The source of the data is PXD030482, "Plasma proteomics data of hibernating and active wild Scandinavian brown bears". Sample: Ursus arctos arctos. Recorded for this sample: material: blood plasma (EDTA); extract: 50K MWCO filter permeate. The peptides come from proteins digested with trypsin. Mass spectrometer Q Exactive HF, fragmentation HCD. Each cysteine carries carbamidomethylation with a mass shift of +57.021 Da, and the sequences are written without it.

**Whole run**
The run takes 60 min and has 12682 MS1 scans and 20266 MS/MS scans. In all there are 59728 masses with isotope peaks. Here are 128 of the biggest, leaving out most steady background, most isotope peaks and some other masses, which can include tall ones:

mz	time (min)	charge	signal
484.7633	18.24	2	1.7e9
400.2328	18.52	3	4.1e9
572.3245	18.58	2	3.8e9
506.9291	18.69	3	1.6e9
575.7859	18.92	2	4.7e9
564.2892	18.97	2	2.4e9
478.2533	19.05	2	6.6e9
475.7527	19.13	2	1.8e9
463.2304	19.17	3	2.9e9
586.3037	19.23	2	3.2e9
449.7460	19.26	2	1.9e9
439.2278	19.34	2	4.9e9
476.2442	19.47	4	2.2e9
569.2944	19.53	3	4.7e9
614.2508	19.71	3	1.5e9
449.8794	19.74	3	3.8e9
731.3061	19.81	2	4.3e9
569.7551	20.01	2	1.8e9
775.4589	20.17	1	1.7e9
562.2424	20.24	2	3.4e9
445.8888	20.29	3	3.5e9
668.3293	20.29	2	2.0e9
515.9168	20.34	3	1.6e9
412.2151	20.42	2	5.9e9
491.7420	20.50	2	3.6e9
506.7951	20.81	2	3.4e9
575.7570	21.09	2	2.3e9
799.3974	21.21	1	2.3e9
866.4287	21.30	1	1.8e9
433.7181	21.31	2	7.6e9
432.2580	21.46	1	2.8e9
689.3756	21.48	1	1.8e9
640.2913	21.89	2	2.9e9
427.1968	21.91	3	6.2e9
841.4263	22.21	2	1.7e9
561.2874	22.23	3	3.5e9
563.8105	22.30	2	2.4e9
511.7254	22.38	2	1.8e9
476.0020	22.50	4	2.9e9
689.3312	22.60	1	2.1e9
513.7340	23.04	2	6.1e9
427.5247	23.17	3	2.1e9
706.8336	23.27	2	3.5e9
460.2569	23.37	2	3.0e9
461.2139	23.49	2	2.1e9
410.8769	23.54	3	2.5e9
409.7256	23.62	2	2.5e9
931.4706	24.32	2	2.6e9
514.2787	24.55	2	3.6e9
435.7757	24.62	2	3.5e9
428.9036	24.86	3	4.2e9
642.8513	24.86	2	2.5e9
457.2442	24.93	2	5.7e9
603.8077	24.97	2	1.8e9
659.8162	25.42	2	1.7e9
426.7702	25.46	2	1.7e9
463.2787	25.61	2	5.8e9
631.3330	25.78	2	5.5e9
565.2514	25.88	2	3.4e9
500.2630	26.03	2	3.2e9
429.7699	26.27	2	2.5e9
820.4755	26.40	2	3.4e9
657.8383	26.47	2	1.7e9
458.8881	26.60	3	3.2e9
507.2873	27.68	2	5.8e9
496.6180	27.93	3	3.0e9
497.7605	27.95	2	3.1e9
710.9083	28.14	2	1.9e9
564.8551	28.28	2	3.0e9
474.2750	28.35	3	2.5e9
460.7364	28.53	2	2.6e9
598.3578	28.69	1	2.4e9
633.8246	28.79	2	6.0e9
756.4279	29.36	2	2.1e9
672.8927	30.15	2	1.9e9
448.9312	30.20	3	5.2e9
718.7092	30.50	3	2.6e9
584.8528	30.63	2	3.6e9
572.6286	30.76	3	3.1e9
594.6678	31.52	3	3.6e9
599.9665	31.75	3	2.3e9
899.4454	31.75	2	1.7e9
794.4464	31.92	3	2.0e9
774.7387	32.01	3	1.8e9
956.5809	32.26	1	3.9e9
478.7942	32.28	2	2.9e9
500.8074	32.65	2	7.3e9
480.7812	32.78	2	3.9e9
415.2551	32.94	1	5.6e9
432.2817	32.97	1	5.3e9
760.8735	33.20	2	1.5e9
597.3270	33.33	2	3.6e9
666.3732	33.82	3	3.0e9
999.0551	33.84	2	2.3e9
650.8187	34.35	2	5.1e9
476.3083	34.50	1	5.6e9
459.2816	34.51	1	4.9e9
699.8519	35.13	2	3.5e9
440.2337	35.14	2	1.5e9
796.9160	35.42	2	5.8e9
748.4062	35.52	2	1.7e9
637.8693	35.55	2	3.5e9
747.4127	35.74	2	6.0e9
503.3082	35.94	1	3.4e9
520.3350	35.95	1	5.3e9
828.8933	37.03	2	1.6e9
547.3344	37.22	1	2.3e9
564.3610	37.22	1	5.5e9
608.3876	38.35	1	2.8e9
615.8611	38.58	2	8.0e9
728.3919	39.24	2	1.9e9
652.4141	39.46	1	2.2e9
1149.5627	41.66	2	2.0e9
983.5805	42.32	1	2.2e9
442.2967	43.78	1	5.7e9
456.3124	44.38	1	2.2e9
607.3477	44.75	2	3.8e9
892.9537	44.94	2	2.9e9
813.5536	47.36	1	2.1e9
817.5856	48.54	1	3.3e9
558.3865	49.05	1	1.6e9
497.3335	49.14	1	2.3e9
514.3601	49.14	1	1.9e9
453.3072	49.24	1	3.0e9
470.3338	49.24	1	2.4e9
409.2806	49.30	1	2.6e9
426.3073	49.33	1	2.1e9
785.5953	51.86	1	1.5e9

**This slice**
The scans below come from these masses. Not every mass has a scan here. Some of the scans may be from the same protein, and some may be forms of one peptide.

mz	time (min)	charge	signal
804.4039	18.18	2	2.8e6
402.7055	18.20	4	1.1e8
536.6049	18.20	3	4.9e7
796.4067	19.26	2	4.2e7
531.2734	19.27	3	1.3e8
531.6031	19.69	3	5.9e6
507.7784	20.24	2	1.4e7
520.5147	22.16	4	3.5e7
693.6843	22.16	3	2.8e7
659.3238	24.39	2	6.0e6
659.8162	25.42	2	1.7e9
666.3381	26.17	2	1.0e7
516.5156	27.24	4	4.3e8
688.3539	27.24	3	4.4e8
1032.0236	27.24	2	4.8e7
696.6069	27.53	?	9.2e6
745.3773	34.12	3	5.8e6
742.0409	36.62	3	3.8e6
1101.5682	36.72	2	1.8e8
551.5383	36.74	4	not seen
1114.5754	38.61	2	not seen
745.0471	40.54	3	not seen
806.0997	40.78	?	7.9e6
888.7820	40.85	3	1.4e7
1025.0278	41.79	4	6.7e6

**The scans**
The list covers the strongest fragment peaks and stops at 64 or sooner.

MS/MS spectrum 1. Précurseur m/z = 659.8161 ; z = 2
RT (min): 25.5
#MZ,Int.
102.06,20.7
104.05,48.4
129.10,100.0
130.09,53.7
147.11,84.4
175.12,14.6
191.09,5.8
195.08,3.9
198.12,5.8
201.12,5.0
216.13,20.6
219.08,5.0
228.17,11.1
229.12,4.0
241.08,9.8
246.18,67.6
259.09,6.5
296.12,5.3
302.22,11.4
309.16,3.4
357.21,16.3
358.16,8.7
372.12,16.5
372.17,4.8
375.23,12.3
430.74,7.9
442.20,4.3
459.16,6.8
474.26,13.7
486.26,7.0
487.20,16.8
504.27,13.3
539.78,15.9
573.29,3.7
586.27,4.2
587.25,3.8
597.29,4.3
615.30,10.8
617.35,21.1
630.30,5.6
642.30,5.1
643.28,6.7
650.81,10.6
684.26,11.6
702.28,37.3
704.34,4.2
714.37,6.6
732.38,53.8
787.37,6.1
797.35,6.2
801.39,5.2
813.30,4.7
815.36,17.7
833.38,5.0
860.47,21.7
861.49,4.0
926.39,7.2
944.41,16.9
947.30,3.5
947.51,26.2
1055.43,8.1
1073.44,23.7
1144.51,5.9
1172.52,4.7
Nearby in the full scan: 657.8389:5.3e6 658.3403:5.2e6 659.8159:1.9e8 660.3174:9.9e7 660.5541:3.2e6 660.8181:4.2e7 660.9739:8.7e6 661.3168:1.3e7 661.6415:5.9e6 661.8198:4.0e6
Proposed sequence: [Gln->pyro-Glu]-QEMSKDLEEVK (almost certain)
From: Apolipoprotein A-I (APOA1, A0A452S0P0, Ursus americanus)
Peak labels:
- y1, 147.11
- y2, 246.18
- y3, 375.23
- y4, 504.27
- y5, 617.35
- y6, 732.38
- y7, 860.47
- y7(2+), 430.74
- y8, 947.51
- y8(2+), 474.26
- y9(2+), 539.78
- b2, 241.08
- b3, 372.12
- b4, 459.16
- b5, 587.25
- b6, 702.28
- b7, 815.36
- b8, 944.41
- b9, 1073.44
- b10, 1172.52
- y1-H2O, 129.10
- y1-NH3, 130.09
- y2-H2O, 228.17
- y3-H2O, 357.21
- y4-H2O, 486.26
- y6-H2O, 714.37
- b6-H2O, 684.26
- b7-H2O, 797.35
- b8-H2O, 926.39
- b9-H2O, 1055.43
- a7, 787.37
- parent-H2O(2+), 650.81
- int(MS-CO), 191.09
- int(SK-H2O), 198.12
- int(DL-CO), 201.12
- int(SK), 216.13
- int(MS), 219.08
- int(DL), 229.12
- int(EE), 259.09
- int(DLE), 358.16
- int(DLEE), 487.20
- Imm-E, 102.06
- Imm-M, 104.05

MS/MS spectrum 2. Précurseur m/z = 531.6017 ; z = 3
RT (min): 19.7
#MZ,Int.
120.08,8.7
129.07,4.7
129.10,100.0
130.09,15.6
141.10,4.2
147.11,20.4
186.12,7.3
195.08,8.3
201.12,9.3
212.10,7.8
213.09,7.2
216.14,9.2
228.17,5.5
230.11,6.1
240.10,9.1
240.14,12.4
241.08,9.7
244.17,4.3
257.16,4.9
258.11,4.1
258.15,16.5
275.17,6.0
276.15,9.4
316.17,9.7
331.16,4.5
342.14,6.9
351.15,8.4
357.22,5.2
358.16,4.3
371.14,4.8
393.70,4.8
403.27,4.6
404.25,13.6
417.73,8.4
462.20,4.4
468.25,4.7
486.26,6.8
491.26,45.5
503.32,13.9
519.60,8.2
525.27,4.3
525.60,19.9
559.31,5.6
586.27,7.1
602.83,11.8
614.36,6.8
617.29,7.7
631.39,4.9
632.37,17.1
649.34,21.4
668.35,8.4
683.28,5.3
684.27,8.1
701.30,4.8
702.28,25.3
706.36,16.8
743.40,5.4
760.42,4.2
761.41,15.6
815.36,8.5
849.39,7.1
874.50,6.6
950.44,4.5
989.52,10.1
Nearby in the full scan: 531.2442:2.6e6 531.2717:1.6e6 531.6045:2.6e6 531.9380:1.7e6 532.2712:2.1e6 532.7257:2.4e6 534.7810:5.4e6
Proposed sequence: QEMSKDLEEVKQ[Deamidated]K (more likely than not)
From: Apolipoprotein A-I (APOA1, A0A452S0P0, Ursus americanus), if the peptide is right
Peak labels:
- y1, 147.11
- y2, 276.15
- y3, 404.25
- y4, 503.32
- y5, 632.37
- y6, 761.41
- y7, 874.50
- y8, 989.52
- y9(2+), 559.31
- y10(2+), 602.83
- y11(2+), 668.35
- b2, 258.11
- y1-H2O, 129.10
- y1-NH3, 130.09
- y2-H2O, 258.15
- y5-H2O, 614.36
- y6-H2O, 743.40
- y8-H2O(2+), 486.26
- b2-H2O, 240.10
- b2-NH3, 241.08
- b3-H2O, 371.14
- b5-H2O, 586.27
- b6-H2O, 701.30
- b6-NH3, 702.28
- b6-H2O(2+), 351.15
- b7-NH3, 815.36
- a2, 230.11
- parent-H2O(3+), 525.60
- int(SK), 216.14
- int(VK), 228.17
- int(SKD), 331.16
- int(KDL), 357.22
- int(DLE), 358.16
- int(MSKD), 462.20

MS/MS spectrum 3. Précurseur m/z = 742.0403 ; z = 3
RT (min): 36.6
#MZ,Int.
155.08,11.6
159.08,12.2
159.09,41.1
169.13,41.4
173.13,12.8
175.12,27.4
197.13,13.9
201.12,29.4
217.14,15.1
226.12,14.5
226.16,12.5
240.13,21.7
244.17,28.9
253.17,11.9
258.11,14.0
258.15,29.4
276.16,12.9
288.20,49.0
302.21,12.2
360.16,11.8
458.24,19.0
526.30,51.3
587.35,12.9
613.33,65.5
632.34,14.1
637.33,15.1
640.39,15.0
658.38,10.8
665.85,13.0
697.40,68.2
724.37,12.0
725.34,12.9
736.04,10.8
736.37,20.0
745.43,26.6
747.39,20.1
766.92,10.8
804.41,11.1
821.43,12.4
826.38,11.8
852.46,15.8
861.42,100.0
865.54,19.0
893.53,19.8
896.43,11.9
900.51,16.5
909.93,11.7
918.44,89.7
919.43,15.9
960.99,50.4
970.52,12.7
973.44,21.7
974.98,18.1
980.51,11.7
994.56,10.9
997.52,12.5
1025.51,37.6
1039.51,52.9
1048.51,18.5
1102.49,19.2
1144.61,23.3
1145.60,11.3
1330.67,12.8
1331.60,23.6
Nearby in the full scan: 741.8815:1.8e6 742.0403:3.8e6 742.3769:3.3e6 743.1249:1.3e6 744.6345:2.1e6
Proposed sequence: LREQIGPVTQEFWDNLEK with a sodium ion in place of a proton (+21.982 Da) (unlocalised) (highly likely)
From: Apolipoprotein A-I (APOA1, A0A452S0P0, Ursus americanus)
Peak labels:
- y2, 276.16
- y6, 826.38
- y7, 973.44
- y8, 1102.49
- y10, 1331.60
- b6, 697.40
- b8, 893.53
- b9, 994.56
- b14(2+), 861.42
- b15(2+), 918.44
- b16(2+), 974.98
- b17(2+), 1039.51
- y2-H2O, 258.15
- b2-NH3, 253.17
- b15-NH3(2+), 909.93
- parent-H2O(3+), 736.04
- parent-NH3(3+), 736.37
- Imm-W, 159.09

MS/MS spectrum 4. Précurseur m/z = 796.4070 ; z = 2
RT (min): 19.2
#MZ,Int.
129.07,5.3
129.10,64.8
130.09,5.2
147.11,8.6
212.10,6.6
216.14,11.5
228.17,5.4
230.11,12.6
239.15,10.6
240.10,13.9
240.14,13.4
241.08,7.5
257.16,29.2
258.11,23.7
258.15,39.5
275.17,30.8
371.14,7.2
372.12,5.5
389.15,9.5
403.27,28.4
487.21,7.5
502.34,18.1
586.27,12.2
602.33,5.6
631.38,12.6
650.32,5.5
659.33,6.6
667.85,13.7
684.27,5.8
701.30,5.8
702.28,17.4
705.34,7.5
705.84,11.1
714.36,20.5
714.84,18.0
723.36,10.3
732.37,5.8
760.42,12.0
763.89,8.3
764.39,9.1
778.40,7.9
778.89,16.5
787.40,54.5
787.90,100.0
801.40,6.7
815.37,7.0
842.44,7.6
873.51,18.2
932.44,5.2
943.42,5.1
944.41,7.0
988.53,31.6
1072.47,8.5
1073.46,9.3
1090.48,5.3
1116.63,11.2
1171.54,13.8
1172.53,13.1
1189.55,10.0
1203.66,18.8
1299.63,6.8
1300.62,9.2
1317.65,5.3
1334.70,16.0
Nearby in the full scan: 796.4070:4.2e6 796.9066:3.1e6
Proposed sequence: QEMSKDLEEVKQK (almost certain)
From: Apolipoprotein A-I (APOA1, A0A452S0P0, Ursus americanus)
Peak labels:
- y1, 147.11
- y2, 275.17
- y3, 403.27
- y4, 502.34
- y5, 631.38
- y6, 760.42
- y7, 873.51
- y8, 988.53
- y9, 1116.63
- y10, 1203.66
- y10(2+), 602.33
- y11, 1334.70
- y11(2+), 667.85
- y12(2+), 732.37
- b2, 258.11
- b3, 389.15
- b9, 1090.48
- b10, 1189.55
- b11, 1317.65
- b12(2+), 723.36
- y1-H2O, 129.10
- y1-NH3, 130.09
- y2-H2O, 257.16
- y2-NH3, 258.15
- b2-H2O, 240.10
- b2-NH3, 241.08
- b3-H2O, 371.14
- b3-NH3, 372.12
- b5-H2O, 586.27
- b6-H2O, 701.30
- b6-NH3, 702.28
- b7-NH3, 815.37
- b8-H2O, 943.42
- b8-NH3, 944.41
- b9-H2O, 1072.47
- b9-NH3, 1073.46
- b10-H2O, 1171.54
- b10-NH3, 1172.53
- b11-H2O, 1299.63
- b11-NH3, 1300.62
- b11-H2O(2+), 650.32
- b12-H2O(2+), 714.36
- b12-NH3(2+), 714.84
- a2, 230.11
- parent-H2O(2+), 787.40
- parent-NH3(2+), 787.90
- int(SK), 216.14
- int(VK), 228.17
- int(DLEE), 487.21

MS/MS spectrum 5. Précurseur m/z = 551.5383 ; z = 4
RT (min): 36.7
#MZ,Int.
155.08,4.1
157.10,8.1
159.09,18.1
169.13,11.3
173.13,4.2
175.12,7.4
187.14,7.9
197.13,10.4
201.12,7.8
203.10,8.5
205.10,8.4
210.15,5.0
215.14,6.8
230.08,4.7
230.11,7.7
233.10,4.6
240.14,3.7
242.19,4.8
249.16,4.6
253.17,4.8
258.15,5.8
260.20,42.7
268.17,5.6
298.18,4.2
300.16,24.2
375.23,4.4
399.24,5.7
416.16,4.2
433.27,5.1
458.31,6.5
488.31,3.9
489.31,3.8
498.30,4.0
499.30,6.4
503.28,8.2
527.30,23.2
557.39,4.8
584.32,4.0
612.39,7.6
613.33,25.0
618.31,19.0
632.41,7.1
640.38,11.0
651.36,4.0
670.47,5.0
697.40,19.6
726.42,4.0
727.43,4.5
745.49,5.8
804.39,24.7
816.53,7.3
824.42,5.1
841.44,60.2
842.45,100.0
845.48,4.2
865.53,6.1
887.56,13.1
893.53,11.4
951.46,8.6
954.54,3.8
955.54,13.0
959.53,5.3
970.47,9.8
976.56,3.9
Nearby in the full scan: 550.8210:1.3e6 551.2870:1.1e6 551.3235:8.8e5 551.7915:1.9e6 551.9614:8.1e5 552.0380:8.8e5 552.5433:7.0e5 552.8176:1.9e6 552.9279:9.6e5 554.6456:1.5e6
Proposed sequence: LREQIGPVTQEFWDNLEK at M+1 (almost certain)
From: Apolipoprotein A-I (APOA1, A0A452S0P0, Ursus americanus)
Peak labels:
- y4, 503.28
- y5, 618.31
- y6, 804.39
- y7, 951.46
- b3, 399.24
- b4, 527.30
- b5, 640.38
- b6, 697.40
- b8, 893.53
- y2-H2O, 258.15
- b2-NH3, 253.17
- b9-H2O, 976.56
- a4, 499.30
- a8, 865.53
- int(IGP), 268.17
- int(WDN), 416.16
- Imm-W, 159.09

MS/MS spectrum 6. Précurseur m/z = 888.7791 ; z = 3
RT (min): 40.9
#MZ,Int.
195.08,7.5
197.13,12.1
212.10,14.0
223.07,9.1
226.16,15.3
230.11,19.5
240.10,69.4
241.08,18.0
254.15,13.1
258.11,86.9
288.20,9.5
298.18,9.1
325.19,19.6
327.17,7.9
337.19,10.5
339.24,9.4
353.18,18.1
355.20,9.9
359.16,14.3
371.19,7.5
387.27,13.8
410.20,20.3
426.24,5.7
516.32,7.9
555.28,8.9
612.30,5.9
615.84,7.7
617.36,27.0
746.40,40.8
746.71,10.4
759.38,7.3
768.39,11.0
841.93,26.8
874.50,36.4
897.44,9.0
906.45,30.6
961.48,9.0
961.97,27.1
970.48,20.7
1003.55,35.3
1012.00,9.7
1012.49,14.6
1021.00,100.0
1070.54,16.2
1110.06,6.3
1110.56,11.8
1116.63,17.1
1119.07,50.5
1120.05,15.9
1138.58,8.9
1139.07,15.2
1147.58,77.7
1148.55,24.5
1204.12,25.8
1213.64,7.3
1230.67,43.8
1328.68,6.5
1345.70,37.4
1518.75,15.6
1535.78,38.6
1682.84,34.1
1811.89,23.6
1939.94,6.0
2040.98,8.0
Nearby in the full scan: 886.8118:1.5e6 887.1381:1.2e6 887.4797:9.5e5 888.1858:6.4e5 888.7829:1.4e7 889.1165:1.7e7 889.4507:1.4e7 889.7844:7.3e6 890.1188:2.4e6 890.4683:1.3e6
Proposed sequence: EQIGPVTQEFW[Trp->Kynurenin]DNLEKETEVLR (highly likely)
From: Apolipoprotein A-I (APOA1, A0A452S0P0, Ursus americanus)
Peak labels:
- y2, 288.20
- y3, 387.27
- y4, 516.32
- y5, 617.36
- y6, 746.40
- y7, 874.50
- y8, 1003.55
- y9, 1116.63
- y10, 1230.67
- y10(2+), 615.84
- y11, 1345.70
- y12, 1535.78
- y12(2+), 768.39
- y13, 1682.84
- y13(2+), 841.93
- y14, 1811.89
- y14(2+), 906.45
- y15, 1939.94
- y15(2+), 970.48
- y16, 2040.98
- y16(2+), 1021.00
- y17(2+), 1070.54
- y18(2+), 1119.07
- y19(2+), 1147.58
- y20(2+), 1204.12
- b2, 258.11
- b3, 371.19
- y10-NH3, 1213.64
- y11-NH3, 1328.68
- y12-NH3, 1518.75
- y14-H2O(2+), 897.44
- y15-H2O(2+), 961.48
- y15-NH3(2+), 961.97
- y16-H2O(2+), 1012.00
- y16-NH3(2+), 1012.49
- y18-H2O(2+), 1110.06
- y18-NH3(2+), 1110.56
- y19-H2O(2+), 1138.58
- y19-NH3(2+), 1139.07
- b2-H2O, 240.10
- b2-NH3, 241.08
- b3-H2O, 353.18
- b4-H2O, 410.20
- a2, 230.11
- int(PV), 197.13
- int(GPV), 254.15
- int(PVT), 298.18
- int(GPVT), 355.20
- int(TQE), 359.16
- int(PVTQ), 426.24
- int(PVTQE), 555.28

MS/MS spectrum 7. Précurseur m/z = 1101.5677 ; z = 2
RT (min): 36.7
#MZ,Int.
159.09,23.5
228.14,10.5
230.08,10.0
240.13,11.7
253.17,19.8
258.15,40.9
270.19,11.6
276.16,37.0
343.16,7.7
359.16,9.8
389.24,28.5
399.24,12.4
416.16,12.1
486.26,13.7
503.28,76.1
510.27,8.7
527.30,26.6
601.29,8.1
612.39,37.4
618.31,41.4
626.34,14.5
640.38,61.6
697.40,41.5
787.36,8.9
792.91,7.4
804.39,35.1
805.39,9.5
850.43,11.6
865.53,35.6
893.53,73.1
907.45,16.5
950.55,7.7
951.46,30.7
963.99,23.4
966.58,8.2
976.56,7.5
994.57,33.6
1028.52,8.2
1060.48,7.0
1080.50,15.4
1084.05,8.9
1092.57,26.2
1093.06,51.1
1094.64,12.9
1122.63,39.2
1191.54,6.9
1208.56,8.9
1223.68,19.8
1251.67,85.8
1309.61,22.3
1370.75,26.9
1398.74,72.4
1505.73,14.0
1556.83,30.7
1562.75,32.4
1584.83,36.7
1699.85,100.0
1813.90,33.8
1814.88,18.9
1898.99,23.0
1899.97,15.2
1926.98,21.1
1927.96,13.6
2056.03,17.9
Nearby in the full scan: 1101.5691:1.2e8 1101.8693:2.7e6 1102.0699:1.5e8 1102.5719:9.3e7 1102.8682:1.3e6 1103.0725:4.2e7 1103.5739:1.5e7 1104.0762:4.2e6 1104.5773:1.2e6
Relative to scan 3, this peptide measures about 21.98 Da lighter. Shared peaks include that scan's b6, b8, b9 and y2. Moved by the same mass, divided by the ion's charge: scan 3's b14(2+) to 850.43, b15(2+) to 907.45, b16(2+) to 963.99, b17(2+) to 1028.52, y6 to 804.39.
Proposed sequence: LREQIGPVTQEFWDNLEK (almost certain)
From: Apolipoprotein A-I (APOA1, A0A452S0P0, Ursus americanus)
Peak labels:
- y2, 276.16
- y3, 389.24
- y4, 503.28
- y5, 618.31
- y6, 804.39
- y7, 951.46
- y8, 1080.50
- y9, 1208.56
- y10, 1309.61
- y12, 1505.73
- y13, 1562.75
- b2, 270.19
- b3, 399.24
- b4, 527.30
- b5, 640.38
- b6, 697.40
- b8, 893.53
- b9, 994.57
- b10, 1122.63
- b11, 1251.67
- b11(2+), 626.34
- b12, 1398.74
- b13, 1584.83
- b13(2+), 792.91
- b14, 1699.85
- b14(2+), 850.43
- b15, 1813.90
- b15(2+), 907.45
- b16, 1926.98
- b16(2+), 963.99
- b17, 2056.03
- b17(2+), 1028.52
- y2-H2O, 258.15
- y4-NH3, 486.26
- y5-NH3, 601.29
- y6-NH3, 787.36
- y9-NH3, 1191.54
- b2-NH3, 253.17
- b4-NH3, 510.27
- b9-H2O, 976.56
- a5, 612.39
- a8, 865.53
- a9, 966.58
- a10, 1094.64
- a11, 1223.68
- a12, 1370.75
- a13, 1556.83
- a16, 1898.99
- parent-H2O(2+), 1092.57
- parent-NH3(2+), 1093.06
- int(NL), 228.14
- int(DN), 230.08
- int(DNL), 343.16
- int(TQE), 359.16
- int(WDN), 416.16
- Imm-W, 159.09

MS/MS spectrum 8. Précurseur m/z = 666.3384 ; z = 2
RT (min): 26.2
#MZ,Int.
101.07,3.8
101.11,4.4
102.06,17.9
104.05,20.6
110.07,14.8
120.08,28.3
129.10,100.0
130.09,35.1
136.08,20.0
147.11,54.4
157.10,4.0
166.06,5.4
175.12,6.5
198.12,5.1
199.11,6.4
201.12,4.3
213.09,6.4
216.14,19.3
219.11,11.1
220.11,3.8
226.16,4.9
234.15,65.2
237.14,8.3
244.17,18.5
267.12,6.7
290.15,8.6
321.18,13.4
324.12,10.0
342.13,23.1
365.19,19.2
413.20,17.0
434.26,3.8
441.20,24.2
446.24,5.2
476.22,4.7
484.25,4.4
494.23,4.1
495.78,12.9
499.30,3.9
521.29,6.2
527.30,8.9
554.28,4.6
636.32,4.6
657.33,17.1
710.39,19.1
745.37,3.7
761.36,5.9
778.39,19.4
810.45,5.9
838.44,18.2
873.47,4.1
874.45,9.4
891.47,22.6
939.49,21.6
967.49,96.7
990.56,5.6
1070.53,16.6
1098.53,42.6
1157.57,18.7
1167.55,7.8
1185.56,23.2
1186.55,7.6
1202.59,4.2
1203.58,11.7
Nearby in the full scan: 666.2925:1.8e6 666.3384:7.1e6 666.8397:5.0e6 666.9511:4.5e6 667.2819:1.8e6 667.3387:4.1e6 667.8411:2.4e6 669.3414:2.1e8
Proposed sequence: ET[Dehydrated]EVLRQEMSK (less likely) or ETE[Dehydrated]VLRQEMSK (less likely) or E[Dehydrated]TEVLRQEMSK (less likely)
These differ only in where the modification sits.
From: Apolipoprotein A-I (APOA1, A0A452S0P0, Ursus americanus)
Peak labels for the first candidate:
- y1, 147.11
- y2, 234.15
- y3, 365.19
- y4, 494.23
- y6, 778.39
- y7, 891.47
- y7(2+), 446.24
- y8(2+), 495.78
- b2, 213.09
- b3, 342.13
- b4, 441.20
- b5, 554.28
- b6, 710.39
- b7, 838.44
- b8, 967.49
- b8(2+), 484.25
- b9, 1098.53
- b10, 1185.56
- y1-H2O, 129.10
- y1-NH3, 130.09
- y2-H2O, 216.14
- y4-H2O, 476.22
- y6-NH3, 761.36
- y7-H2O, 873.47
- y7-NH3, 874.45
- b3-H2O, 324.12
- b10-H2O, 1167.55
- a1, 102.06
- a4, 413.20
- a7, 810.45
- a8, 939.49
- a9, 1070.53
- a10, 1157.57
- parent-H2O(2+), 657.33
- int(LRQE), 527.30
- Imm-Q, 101.07
- Imm-K, 101.11
- Imm-M, 104.05

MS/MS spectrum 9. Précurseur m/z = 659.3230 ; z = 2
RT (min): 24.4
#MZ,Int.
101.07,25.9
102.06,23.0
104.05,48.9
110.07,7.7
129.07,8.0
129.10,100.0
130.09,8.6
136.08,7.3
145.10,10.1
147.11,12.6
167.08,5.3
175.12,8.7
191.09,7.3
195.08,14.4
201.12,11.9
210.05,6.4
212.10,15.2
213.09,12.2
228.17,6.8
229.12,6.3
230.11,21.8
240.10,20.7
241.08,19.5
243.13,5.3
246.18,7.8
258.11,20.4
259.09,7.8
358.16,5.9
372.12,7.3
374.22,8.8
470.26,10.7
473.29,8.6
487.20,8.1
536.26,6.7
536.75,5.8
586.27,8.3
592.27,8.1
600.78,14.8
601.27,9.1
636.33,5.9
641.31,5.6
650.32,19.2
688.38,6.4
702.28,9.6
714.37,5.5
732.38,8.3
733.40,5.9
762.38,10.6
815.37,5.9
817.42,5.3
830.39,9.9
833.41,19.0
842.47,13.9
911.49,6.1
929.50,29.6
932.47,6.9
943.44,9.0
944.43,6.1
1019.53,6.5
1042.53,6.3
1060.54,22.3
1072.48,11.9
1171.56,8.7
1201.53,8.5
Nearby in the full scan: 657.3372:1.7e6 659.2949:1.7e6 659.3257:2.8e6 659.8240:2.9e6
Proposed sequence: QEMSKDLEE[Dehydrated]VK (about even) or QEMSKDLE[Dehydrated]EVK (about even)
These differ only in where the modification sits.
From: Apolipoprotein A-I (APOA1, A0A452S0P0, Ursus americanus)
Peak labels for the first candidate:
- y1, 147.11
- y2, 246.18
- y6, 714.37
- y7, 842.47
- y8, 929.50
- y9, 1060.54
- b2, 258.11
- b10(2+), 586.27
- y1-H2O, 129.10
- y1-NH3, 130.09
- y2-H2O, 228.17
- y8-H2O, 911.49
- y9-H2O, 1042.53
- b2-H2O, 240.10
- b2-NH3, 241.08
- b3-NH3, 372.12
- b6-NH3, 702.28
- b7-NH3, 815.37
- a1, 101.07
- a2, 230.11
- parent-H2O(2+), 650.32
- int(DL-CO), 201.12
- int(DL), 229.12
- int(LE), 243.13
- int(DLE), 358.16
- Imm-E, 102.06
- Imm-M, 104.05

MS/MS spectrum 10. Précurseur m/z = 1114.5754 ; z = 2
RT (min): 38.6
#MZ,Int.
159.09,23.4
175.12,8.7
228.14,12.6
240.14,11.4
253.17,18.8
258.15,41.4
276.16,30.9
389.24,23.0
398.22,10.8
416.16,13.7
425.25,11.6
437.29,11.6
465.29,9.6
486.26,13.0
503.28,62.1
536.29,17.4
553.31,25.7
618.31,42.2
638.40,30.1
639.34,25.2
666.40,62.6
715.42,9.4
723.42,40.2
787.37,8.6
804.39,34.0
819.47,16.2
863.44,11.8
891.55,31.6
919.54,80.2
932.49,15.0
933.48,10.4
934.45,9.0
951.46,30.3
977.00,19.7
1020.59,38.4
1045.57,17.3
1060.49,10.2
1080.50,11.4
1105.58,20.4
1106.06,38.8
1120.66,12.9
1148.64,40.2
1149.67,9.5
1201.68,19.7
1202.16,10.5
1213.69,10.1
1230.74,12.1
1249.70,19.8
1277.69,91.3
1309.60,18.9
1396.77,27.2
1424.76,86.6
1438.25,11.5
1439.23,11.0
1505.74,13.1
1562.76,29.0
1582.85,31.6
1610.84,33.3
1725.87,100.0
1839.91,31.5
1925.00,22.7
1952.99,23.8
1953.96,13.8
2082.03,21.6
Proposed sequence: [Delta:H(2)C(2)]-LREQIGPVTQEFWDNLEK (about even)
From: Apolipoprotein A-I (APOA1, A0A452S0P0, Ursus americanus), if the peptide is right
Peak labels:
- y2, 276.16
- y3, 389.24
- y4, 503.28
- y5, 618.31
- y6, 804.39
- y7, 951.46
- y8, 1080.50
- y10, 1309.60
- y12, 1505.74
- y13, 1562.76
- b3, 425.25
- b4, 553.31
- b5, 666.40
- b6, 723.42
- b8, 919.54
- b9, 1020.59
- b10, 1148.64
- b11, 1277.69
- b11(2+), 639.34
- b12, 1424.76
- b13, 1610.84
- b14, 1725.87
- b14(2+), 863.44
- b15, 1839.91
- b16, 1952.99
- b16(2+), 977.00
- b17, 2082.03
- y2-H2O, 258.15
- y4-NH3, 486.26
- y6-NH3, 787.37
- b4-NH3, 536.29
- a5, 638.40
- a8, 891.55
- a11, 1249.70
- a12, 1396.77
- a13, 1582.85
- a16, 1925.00
- parent-H2O(2+), 1105.58
- parent-NH3(2+), 1106.06
- int(NL), 228.14
- int(WDN), 416.16
- Imm-W, 159.09

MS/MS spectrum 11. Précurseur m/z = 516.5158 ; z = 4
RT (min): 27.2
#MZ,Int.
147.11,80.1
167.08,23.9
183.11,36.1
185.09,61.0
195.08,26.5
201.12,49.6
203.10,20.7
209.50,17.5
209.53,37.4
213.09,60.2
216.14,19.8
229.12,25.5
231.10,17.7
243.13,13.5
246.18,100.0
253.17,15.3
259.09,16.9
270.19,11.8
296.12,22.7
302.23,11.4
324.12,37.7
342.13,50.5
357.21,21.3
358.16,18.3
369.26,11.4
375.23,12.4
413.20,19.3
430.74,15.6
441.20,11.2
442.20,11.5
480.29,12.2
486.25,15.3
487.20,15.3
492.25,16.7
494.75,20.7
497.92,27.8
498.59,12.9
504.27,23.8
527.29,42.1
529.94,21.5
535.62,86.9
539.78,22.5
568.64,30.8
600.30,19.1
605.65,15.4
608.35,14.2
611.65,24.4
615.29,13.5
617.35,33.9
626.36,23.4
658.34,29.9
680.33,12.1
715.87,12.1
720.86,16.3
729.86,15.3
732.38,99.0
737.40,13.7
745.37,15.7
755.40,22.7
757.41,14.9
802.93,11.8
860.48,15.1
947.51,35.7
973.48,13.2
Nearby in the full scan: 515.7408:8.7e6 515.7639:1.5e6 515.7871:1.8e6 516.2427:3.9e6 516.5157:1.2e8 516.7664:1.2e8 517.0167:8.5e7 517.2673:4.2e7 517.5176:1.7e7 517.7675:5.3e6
Compared with scan 1, this peptide measures about 744.42 Da heavier. Recurring here: scan 1's y3, y4, y5, y6, y7, y7(2+), y8 and y9(2+).
Proposed sequence: ETEVLRQEMSKDLEEVK (almost certain)
From: Apolipoprotein A-I (APOA1, A0A452S0P0, Ursus americanus)
Peak labels:
- y1, 147.11
- y2, 246.18
- y3, 375.23
- y4, 504.27
- y5, 617.35
- y6, 732.38
- y7, 860.48
- y7(2+), 430.74
- y8, 947.51
- y9(2+), 539.78
- y12(3+), 497.92
- y13(2+), 802.93
- y13(3+), 535.62
- y14(3+), 568.64
- y15(3+), 611.65
- b2, 231.10
- y3-H2O, 357.21
- y4-H2O, 486.25
- b2-H2O, 213.09
- b3-H2O, 342.13
- b4-H2O, 441.20
- a2, 203.10
- int(EV-CO), 201.12
- int(SK), 216.14
- int(EV), 229.12
- int(LE), 243.13
- int(EE), 259.09
- int(LR), 270.19
- int(DLE), 358.16
- int(VLR), 369.26
- int(DLEE), 487.20
- int(LRQE), 527.29

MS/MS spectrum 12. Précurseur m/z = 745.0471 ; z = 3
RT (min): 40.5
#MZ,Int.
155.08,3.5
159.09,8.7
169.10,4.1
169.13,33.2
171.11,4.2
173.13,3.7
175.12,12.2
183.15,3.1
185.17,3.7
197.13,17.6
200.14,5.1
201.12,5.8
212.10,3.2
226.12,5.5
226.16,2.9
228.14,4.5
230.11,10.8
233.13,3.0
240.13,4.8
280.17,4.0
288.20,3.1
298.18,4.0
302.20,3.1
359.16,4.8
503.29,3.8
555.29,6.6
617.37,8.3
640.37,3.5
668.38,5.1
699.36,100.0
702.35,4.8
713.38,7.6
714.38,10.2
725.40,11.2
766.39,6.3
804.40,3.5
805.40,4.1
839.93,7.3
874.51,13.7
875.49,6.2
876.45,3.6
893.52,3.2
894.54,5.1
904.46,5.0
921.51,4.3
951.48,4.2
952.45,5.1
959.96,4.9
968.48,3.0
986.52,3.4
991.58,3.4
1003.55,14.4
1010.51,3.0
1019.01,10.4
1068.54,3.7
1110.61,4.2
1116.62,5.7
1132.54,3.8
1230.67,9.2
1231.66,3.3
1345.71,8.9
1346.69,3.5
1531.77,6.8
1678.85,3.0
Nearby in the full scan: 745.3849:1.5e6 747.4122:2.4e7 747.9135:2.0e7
Relative to scan 6, the neutral mass is about 431.20 Da lighter. Shared peaks include that scan's y2, y5, y7, y8, y9, y10 and y11.
Proposed sequence: PVTQEFWDNLEKETEVLR (almost certain)
From: Apolipoprotein A-I (APOA1, A0A452S0P0, Ursus americanus)
Peak labels:
- y1, 175.12
- y2, 288.20
- y5, 617.37
- y7, 874.51
- y8, 1003.55
- y9, 1116.62
- y10, 1230.67
- y11, 1345.71
- y12, 1531.77
- y12(2+), 766.39
- y13, 1678.85
- y13(2+), 839.93
- y14(2+), 904.46
- y15(2+), 968.48
- y16(2+), 1019.01
- y17(2+), 1068.54
- b2, 197.13
- b3, 298.18
- b5, 555.29
- b6, 702.35
- y8-NH3, 986.52
- y15-NH3(2+), 959.96
- b3-H2O, 280.17
- a2, 169.13
- int(VT-CO), 173.13
- int(NL-CO), 200.14
- int(VT), 201.12
- int(TQ-H2O), 212.10
- int(NL), 228.14
- int(TQ), 230.11
- int(TQE), 359.16
- Imm-W, 159.09

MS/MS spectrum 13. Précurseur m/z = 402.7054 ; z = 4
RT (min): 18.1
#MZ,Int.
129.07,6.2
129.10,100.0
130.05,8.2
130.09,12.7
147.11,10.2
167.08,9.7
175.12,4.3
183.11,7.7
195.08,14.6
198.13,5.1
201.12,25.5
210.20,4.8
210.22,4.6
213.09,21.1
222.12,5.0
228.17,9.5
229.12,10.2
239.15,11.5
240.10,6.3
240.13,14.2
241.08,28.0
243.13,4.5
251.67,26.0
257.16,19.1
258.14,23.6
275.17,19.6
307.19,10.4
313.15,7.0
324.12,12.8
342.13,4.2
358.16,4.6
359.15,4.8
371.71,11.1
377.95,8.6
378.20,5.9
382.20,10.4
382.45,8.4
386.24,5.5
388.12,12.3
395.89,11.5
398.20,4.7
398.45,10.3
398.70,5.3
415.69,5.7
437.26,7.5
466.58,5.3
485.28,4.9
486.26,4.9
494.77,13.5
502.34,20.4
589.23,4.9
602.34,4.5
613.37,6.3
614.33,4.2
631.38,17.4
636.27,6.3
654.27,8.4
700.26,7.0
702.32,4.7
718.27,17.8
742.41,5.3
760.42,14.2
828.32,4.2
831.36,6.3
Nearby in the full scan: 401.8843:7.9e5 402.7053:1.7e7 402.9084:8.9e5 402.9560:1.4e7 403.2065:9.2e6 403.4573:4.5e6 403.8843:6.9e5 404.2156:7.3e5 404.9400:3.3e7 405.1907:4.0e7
Compared with scan 4, the neutral mass is about 15.99 Da heavier. The peaks in common include scan 4's y1, y2, y4, y5, y6 and y10(2+).
Proposed sequence: QEM[Oxidation]SKDLEEVKQK (almost certain)
From: Apolipoprotein A-I (APOA1, A0A452S0P0, Ursus americanus)
Peak labels:
- y1, 147.11
- y2, 275.17
- y4, 502.34
- y4(2+), 251.67
- y5, 631.38
- y6, 760.42
- y7(2+), 437.26
- y8(2+), 494.77
- y10(2+), 602.34
- y1-H2O, 129.10
- y1-NH3, 130.09
- y2-H2O, 257.16
- y2-NH3, 258.14
- y3-NH3, 386.24
- y5-H2O, 613.37
- y5-H2O(2+), 307.19
- y6-H2O, 742.41
- y6-H2O(2+), 371.71
- y8-NH3(2+), 486.26
- b2-H2O, 240.10
- b2-NH3, 241.08
- b3-NH3, 388.12
- b6-NH3, 718.27
- b6-H2O(2+), 359.15
- b7-NH3, 831.36
- b7-H2O(2+), 415.69
- parent-H2O(4+), 398.20
- parent-NH3(4+), 398.45
- int(DL-CO), 201.12
- int(VK), 228.17
- int(DL), 229.12
- int(LE), 243.13
- int(DLE), 358.16
- parent-NH3(4+) M+1, 398.70

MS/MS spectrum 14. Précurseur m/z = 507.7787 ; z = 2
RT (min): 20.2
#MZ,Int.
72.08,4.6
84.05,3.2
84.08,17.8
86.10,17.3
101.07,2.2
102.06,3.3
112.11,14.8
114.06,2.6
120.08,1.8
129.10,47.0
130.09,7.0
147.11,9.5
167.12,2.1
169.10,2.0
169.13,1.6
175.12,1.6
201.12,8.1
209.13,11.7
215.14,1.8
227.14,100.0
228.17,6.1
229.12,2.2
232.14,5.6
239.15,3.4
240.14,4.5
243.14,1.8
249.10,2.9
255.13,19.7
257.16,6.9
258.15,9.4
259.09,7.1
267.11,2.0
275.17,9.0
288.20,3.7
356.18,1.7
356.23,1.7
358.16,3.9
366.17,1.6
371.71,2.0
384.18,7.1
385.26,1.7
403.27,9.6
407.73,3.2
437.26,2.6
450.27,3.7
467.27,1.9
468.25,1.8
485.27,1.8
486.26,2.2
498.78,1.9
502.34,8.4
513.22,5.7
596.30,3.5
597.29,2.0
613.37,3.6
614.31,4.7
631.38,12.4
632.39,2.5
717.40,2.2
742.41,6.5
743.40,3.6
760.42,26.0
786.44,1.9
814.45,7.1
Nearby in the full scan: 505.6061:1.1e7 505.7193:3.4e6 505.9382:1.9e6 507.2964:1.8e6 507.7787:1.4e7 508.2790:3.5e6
Relative to scan 4, the neutral mass is about 577.26 Da lighter. Shared peaks include that scan's y1, y2, y3, y4, y5 and y6. Shifted by that mass: scan 4's b9 to 513.22 (b4 here).
Proposed sequence: [Delta:H(2)C(2)]-DLEEVKQK (highly likely)
From: Apolipoprotein A-I (APOA1, A0A452S0P0, Ursus americanus)
Peak labels:
- y1, 147.11
- y2, 275.17
- y3, 403.27
- y4, 502.34
- y5, 631.38
- y6, 760.42
- y7(2+), 437.26
- b2, 255.13
- b3, 384.18
- b4, 513.22
- y1-H2O, 129.10
- y1-NH3, 130.09
- y2-H2O, 257.16
- y2-NH3, 258.15
- y3-H2O, 385.26
- y5-H2O, 613.37
- y6-H2O, 742.41
- y6-H2O(2+), 371.71
- b3-H2O, 366.17
- a1, 114.06
- a2, 227.14
- a3, 356.18
- parent-H2O(2+), 498.78
- int(EV-CO), 201.12
- int(LE-CO), 215.14
- int(VK), 228.17
- int(EV), 229.12
- int(LE), 243.14
- int(EE), 259.09
- int(VKQ), 356.23
- int(EEV), 358.16
- int(EVKQ), 485.27
- int(EEVK), 486.26
- Imm-V, 72.08
- Imm-E-H2O, 84.05
- Imm-K-NH3, 84.08
- Imm-L/I, 86.10
- Imm-Q, 101.07
- Imm-E, 102.06

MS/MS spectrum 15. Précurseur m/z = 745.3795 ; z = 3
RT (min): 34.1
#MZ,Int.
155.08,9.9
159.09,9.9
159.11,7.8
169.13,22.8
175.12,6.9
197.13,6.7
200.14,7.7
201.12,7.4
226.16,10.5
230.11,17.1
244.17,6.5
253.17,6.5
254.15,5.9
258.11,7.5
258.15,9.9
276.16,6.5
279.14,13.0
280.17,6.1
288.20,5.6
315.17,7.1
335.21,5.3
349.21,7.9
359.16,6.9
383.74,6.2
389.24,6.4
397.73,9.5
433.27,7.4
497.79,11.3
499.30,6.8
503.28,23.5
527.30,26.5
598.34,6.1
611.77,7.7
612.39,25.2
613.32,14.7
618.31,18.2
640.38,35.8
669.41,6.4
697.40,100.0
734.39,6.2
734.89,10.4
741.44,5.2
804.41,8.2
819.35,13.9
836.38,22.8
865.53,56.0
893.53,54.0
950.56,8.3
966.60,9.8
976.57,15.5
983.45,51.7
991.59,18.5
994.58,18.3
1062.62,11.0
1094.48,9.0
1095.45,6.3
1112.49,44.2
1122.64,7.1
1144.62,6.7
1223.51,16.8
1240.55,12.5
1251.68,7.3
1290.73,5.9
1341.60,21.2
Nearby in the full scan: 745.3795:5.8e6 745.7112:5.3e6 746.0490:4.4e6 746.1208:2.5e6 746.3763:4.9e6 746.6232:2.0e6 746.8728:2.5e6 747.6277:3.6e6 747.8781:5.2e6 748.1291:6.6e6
Relative to scan 7, this peptide measures about 32.00 Da heavier. Shared peaks include that scan's b8, b9, b10, b11, y2, y3, y4 and y5. Shifted by that mass: scan 7's y6 to 836.38, y7 to 983.45, y8 to 1112.49, y9 to 1240.55, y10 to 1341.60.
Proposed sequence: LREQIGPVTQEFW[Dioxidation]DNLEK (highly likely)
From: Apolipoprotein A-I (APOA1, A0A452S0P0, Ursus americanus)
Peak labels:
- y2, 276.16
- y3, 389.24
- y4, 503.28
- y5, 618.31
- y6, 836.38
- y7, 983.45
- y8, 1112.49
- y9, 1240.55
- y10, 1341.60
- b4, 527.30
- b5, 640.38
- b6, 697.40
- b6(2+), 349.21
- b7(2+), 397.73
- b8, 893.53
- b9, 994.58
- b9(2+), 497.79
- b10, 1122.64
- b11, 1251.68
- y2-H2O, 258.15
- y8-H2O, 1094.48
- y9-H2O(2+), 611.77
- b2-NH3, 253.17
- b9-H2O, 976.57
- a5, 612.39
- a6, 669.41
- a8, 865.53
- int(GP), 155.08
- int(PV-CO), 169.13
- int(PV), 197.13
- int(VT), 201.12
- int(TQ), 230.11
- int(GPV), 254.15
- int(EQ), 258.11
- int(TQE), 359.16
- Imm-W, 159.09

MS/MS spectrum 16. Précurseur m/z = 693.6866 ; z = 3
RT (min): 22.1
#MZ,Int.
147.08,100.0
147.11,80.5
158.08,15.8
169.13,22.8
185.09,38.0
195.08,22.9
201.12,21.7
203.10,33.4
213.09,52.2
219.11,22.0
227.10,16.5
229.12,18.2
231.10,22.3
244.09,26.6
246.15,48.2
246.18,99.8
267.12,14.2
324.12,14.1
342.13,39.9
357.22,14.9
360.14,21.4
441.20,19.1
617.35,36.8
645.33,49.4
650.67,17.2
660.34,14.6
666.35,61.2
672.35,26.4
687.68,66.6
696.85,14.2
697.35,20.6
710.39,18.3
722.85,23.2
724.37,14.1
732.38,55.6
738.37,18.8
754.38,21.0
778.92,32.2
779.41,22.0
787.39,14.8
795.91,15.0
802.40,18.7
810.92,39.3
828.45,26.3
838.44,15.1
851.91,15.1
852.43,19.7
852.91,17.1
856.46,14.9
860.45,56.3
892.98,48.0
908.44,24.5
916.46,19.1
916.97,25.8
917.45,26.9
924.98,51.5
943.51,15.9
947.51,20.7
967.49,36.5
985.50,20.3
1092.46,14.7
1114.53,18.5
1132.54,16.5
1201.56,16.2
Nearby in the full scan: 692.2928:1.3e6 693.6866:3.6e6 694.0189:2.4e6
Relative to scan 11, this peptide measures about 16.00 Da heavier. Shared peaks include scan 11's b2, y1, y2, y5, y6 and y8. Moved by the same mass, divided by the ion's charge: scan 11's y13(2+) to 810.92.
Proposed sequence: ETEVLRQEM[Oxidation]SKDLEEVK (almost certain)
From: Apolipoprotein A-I (APOA1, A0A452S0P0, Ursus americanus)
Peak labels:
- y1, 147.11
- y2, 246.18
- y5, 617.35
- y6, 732.38
- y8, 947.51
- y12(2+), 754.38
- y13(2+), 810.92
- y14(2+), 860.45
- y15(2+), 924.98
- y16(3+), 650.67
- b2, 231.10
- b3, 360.14
- b7, 856.46
- b8, 985.50
- b9, 1132.54
- b14(2+), 852.91
- y3-H2O, 357.22
- y13-CH4SO(2+), 778.92
- y14-CH4SO(2+), 828.45
- y15-CH4SO(2+), 892.98
- y15-NH3(2+), 916.46
- b2-H2O, 213.09
- b3-H2O, 342.13
- b4-H2O, 441.20
- b6-H2O, 710.39
- b7-H2O, 838.44
- b8-H2O, 967.49
- b9-H2O, 1114.53
- b10-H2O, 1201.56
- b12-H2O(2+), 722.85
- b15-H2O(2+), 908.44
- a2, 203.10
- parent-CH4SO(3+), 672.35
- parent-H2O(3+), 687.68
- int(EV-CO), 201.12
- int(EV), 229.12
- y15-NH3(2+) M+1, 916.97

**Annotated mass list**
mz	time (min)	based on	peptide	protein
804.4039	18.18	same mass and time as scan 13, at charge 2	QEM[Oxidation]SKDLEEVKQK	APOA1
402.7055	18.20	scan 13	QEM[Oxidation]SKDLEEVKQK	APOA1
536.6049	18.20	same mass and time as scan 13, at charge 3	QEM[Oxidation]SKDLEEVKQK	APOA1
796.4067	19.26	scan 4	QEMSKDLEEVKQK	APOA1
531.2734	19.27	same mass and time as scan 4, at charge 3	QEMSKDLEEVKQK	APOA1
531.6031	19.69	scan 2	QEMSKDLEEVKQ[Deamidated]K (uncertain)	APOA1, if the peptide is right
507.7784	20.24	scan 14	[Delta:H(2)C(2)]-DLEEVKQK	APOA1
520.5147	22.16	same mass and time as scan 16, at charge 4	ETEVLRQEM[Oxidation]SKDLEEVK	APOA1
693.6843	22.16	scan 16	ETEVLRQEM[Oxidation]SKDLEEVK	APOA1
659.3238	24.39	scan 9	QEMSKDLEE[Dehydrated]VK (site uncertain)	APOA1
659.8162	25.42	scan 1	[Gln->pyro-Glu]-QEMSKDLEEVK	APOA1
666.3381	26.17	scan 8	ET[Dehydrated]EVLRQEMSK (site uncertain)	APOA1
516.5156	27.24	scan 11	ETEVLRQEMSKDLEEVK	APOA1
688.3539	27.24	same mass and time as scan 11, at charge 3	ETEVLRQEMSKDLEEVK	APOA1
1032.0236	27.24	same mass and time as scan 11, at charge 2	ETEVLRQEMSKDLEEVK	APOA1
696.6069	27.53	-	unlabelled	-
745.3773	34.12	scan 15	LREQIGPVTQEFW[Dioxidation]DNLEK	APOA1
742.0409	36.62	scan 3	LREQIGPVTQEFWDNLEK with a sodium ion in place of a proton (+21.982 Da); the site is not settled	APOA1
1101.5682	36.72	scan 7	LREQIGPVTQEFWDNLEK	APOA1
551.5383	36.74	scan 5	LREQIGPVTQEFWDNLEK at M+1	APOA1
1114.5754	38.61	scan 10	[Delta:H(2)C(2)]-LREQIGPVTQEFWDNLEK (only a guess)	APOA1, if the peptide is right
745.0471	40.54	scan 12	PVTQEFWDNLEKETEVLR	APOA1
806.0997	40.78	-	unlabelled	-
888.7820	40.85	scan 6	EQIGPVTQEFW[Trp->Kynurenin]DNLEKETEVLR	APOA1
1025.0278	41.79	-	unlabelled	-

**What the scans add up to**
- Scans 1, 3, 4, 5, 6, 7, 8, 9, 11, 12, 13, 14, 15 and 16: 8 peptides of Apolipoprotein A-I (APOA1, A0A452S0P0, Ursus americanus). These scans cover residues 83-119 of its 266 residues. Scans 2 and 10 may belong here too.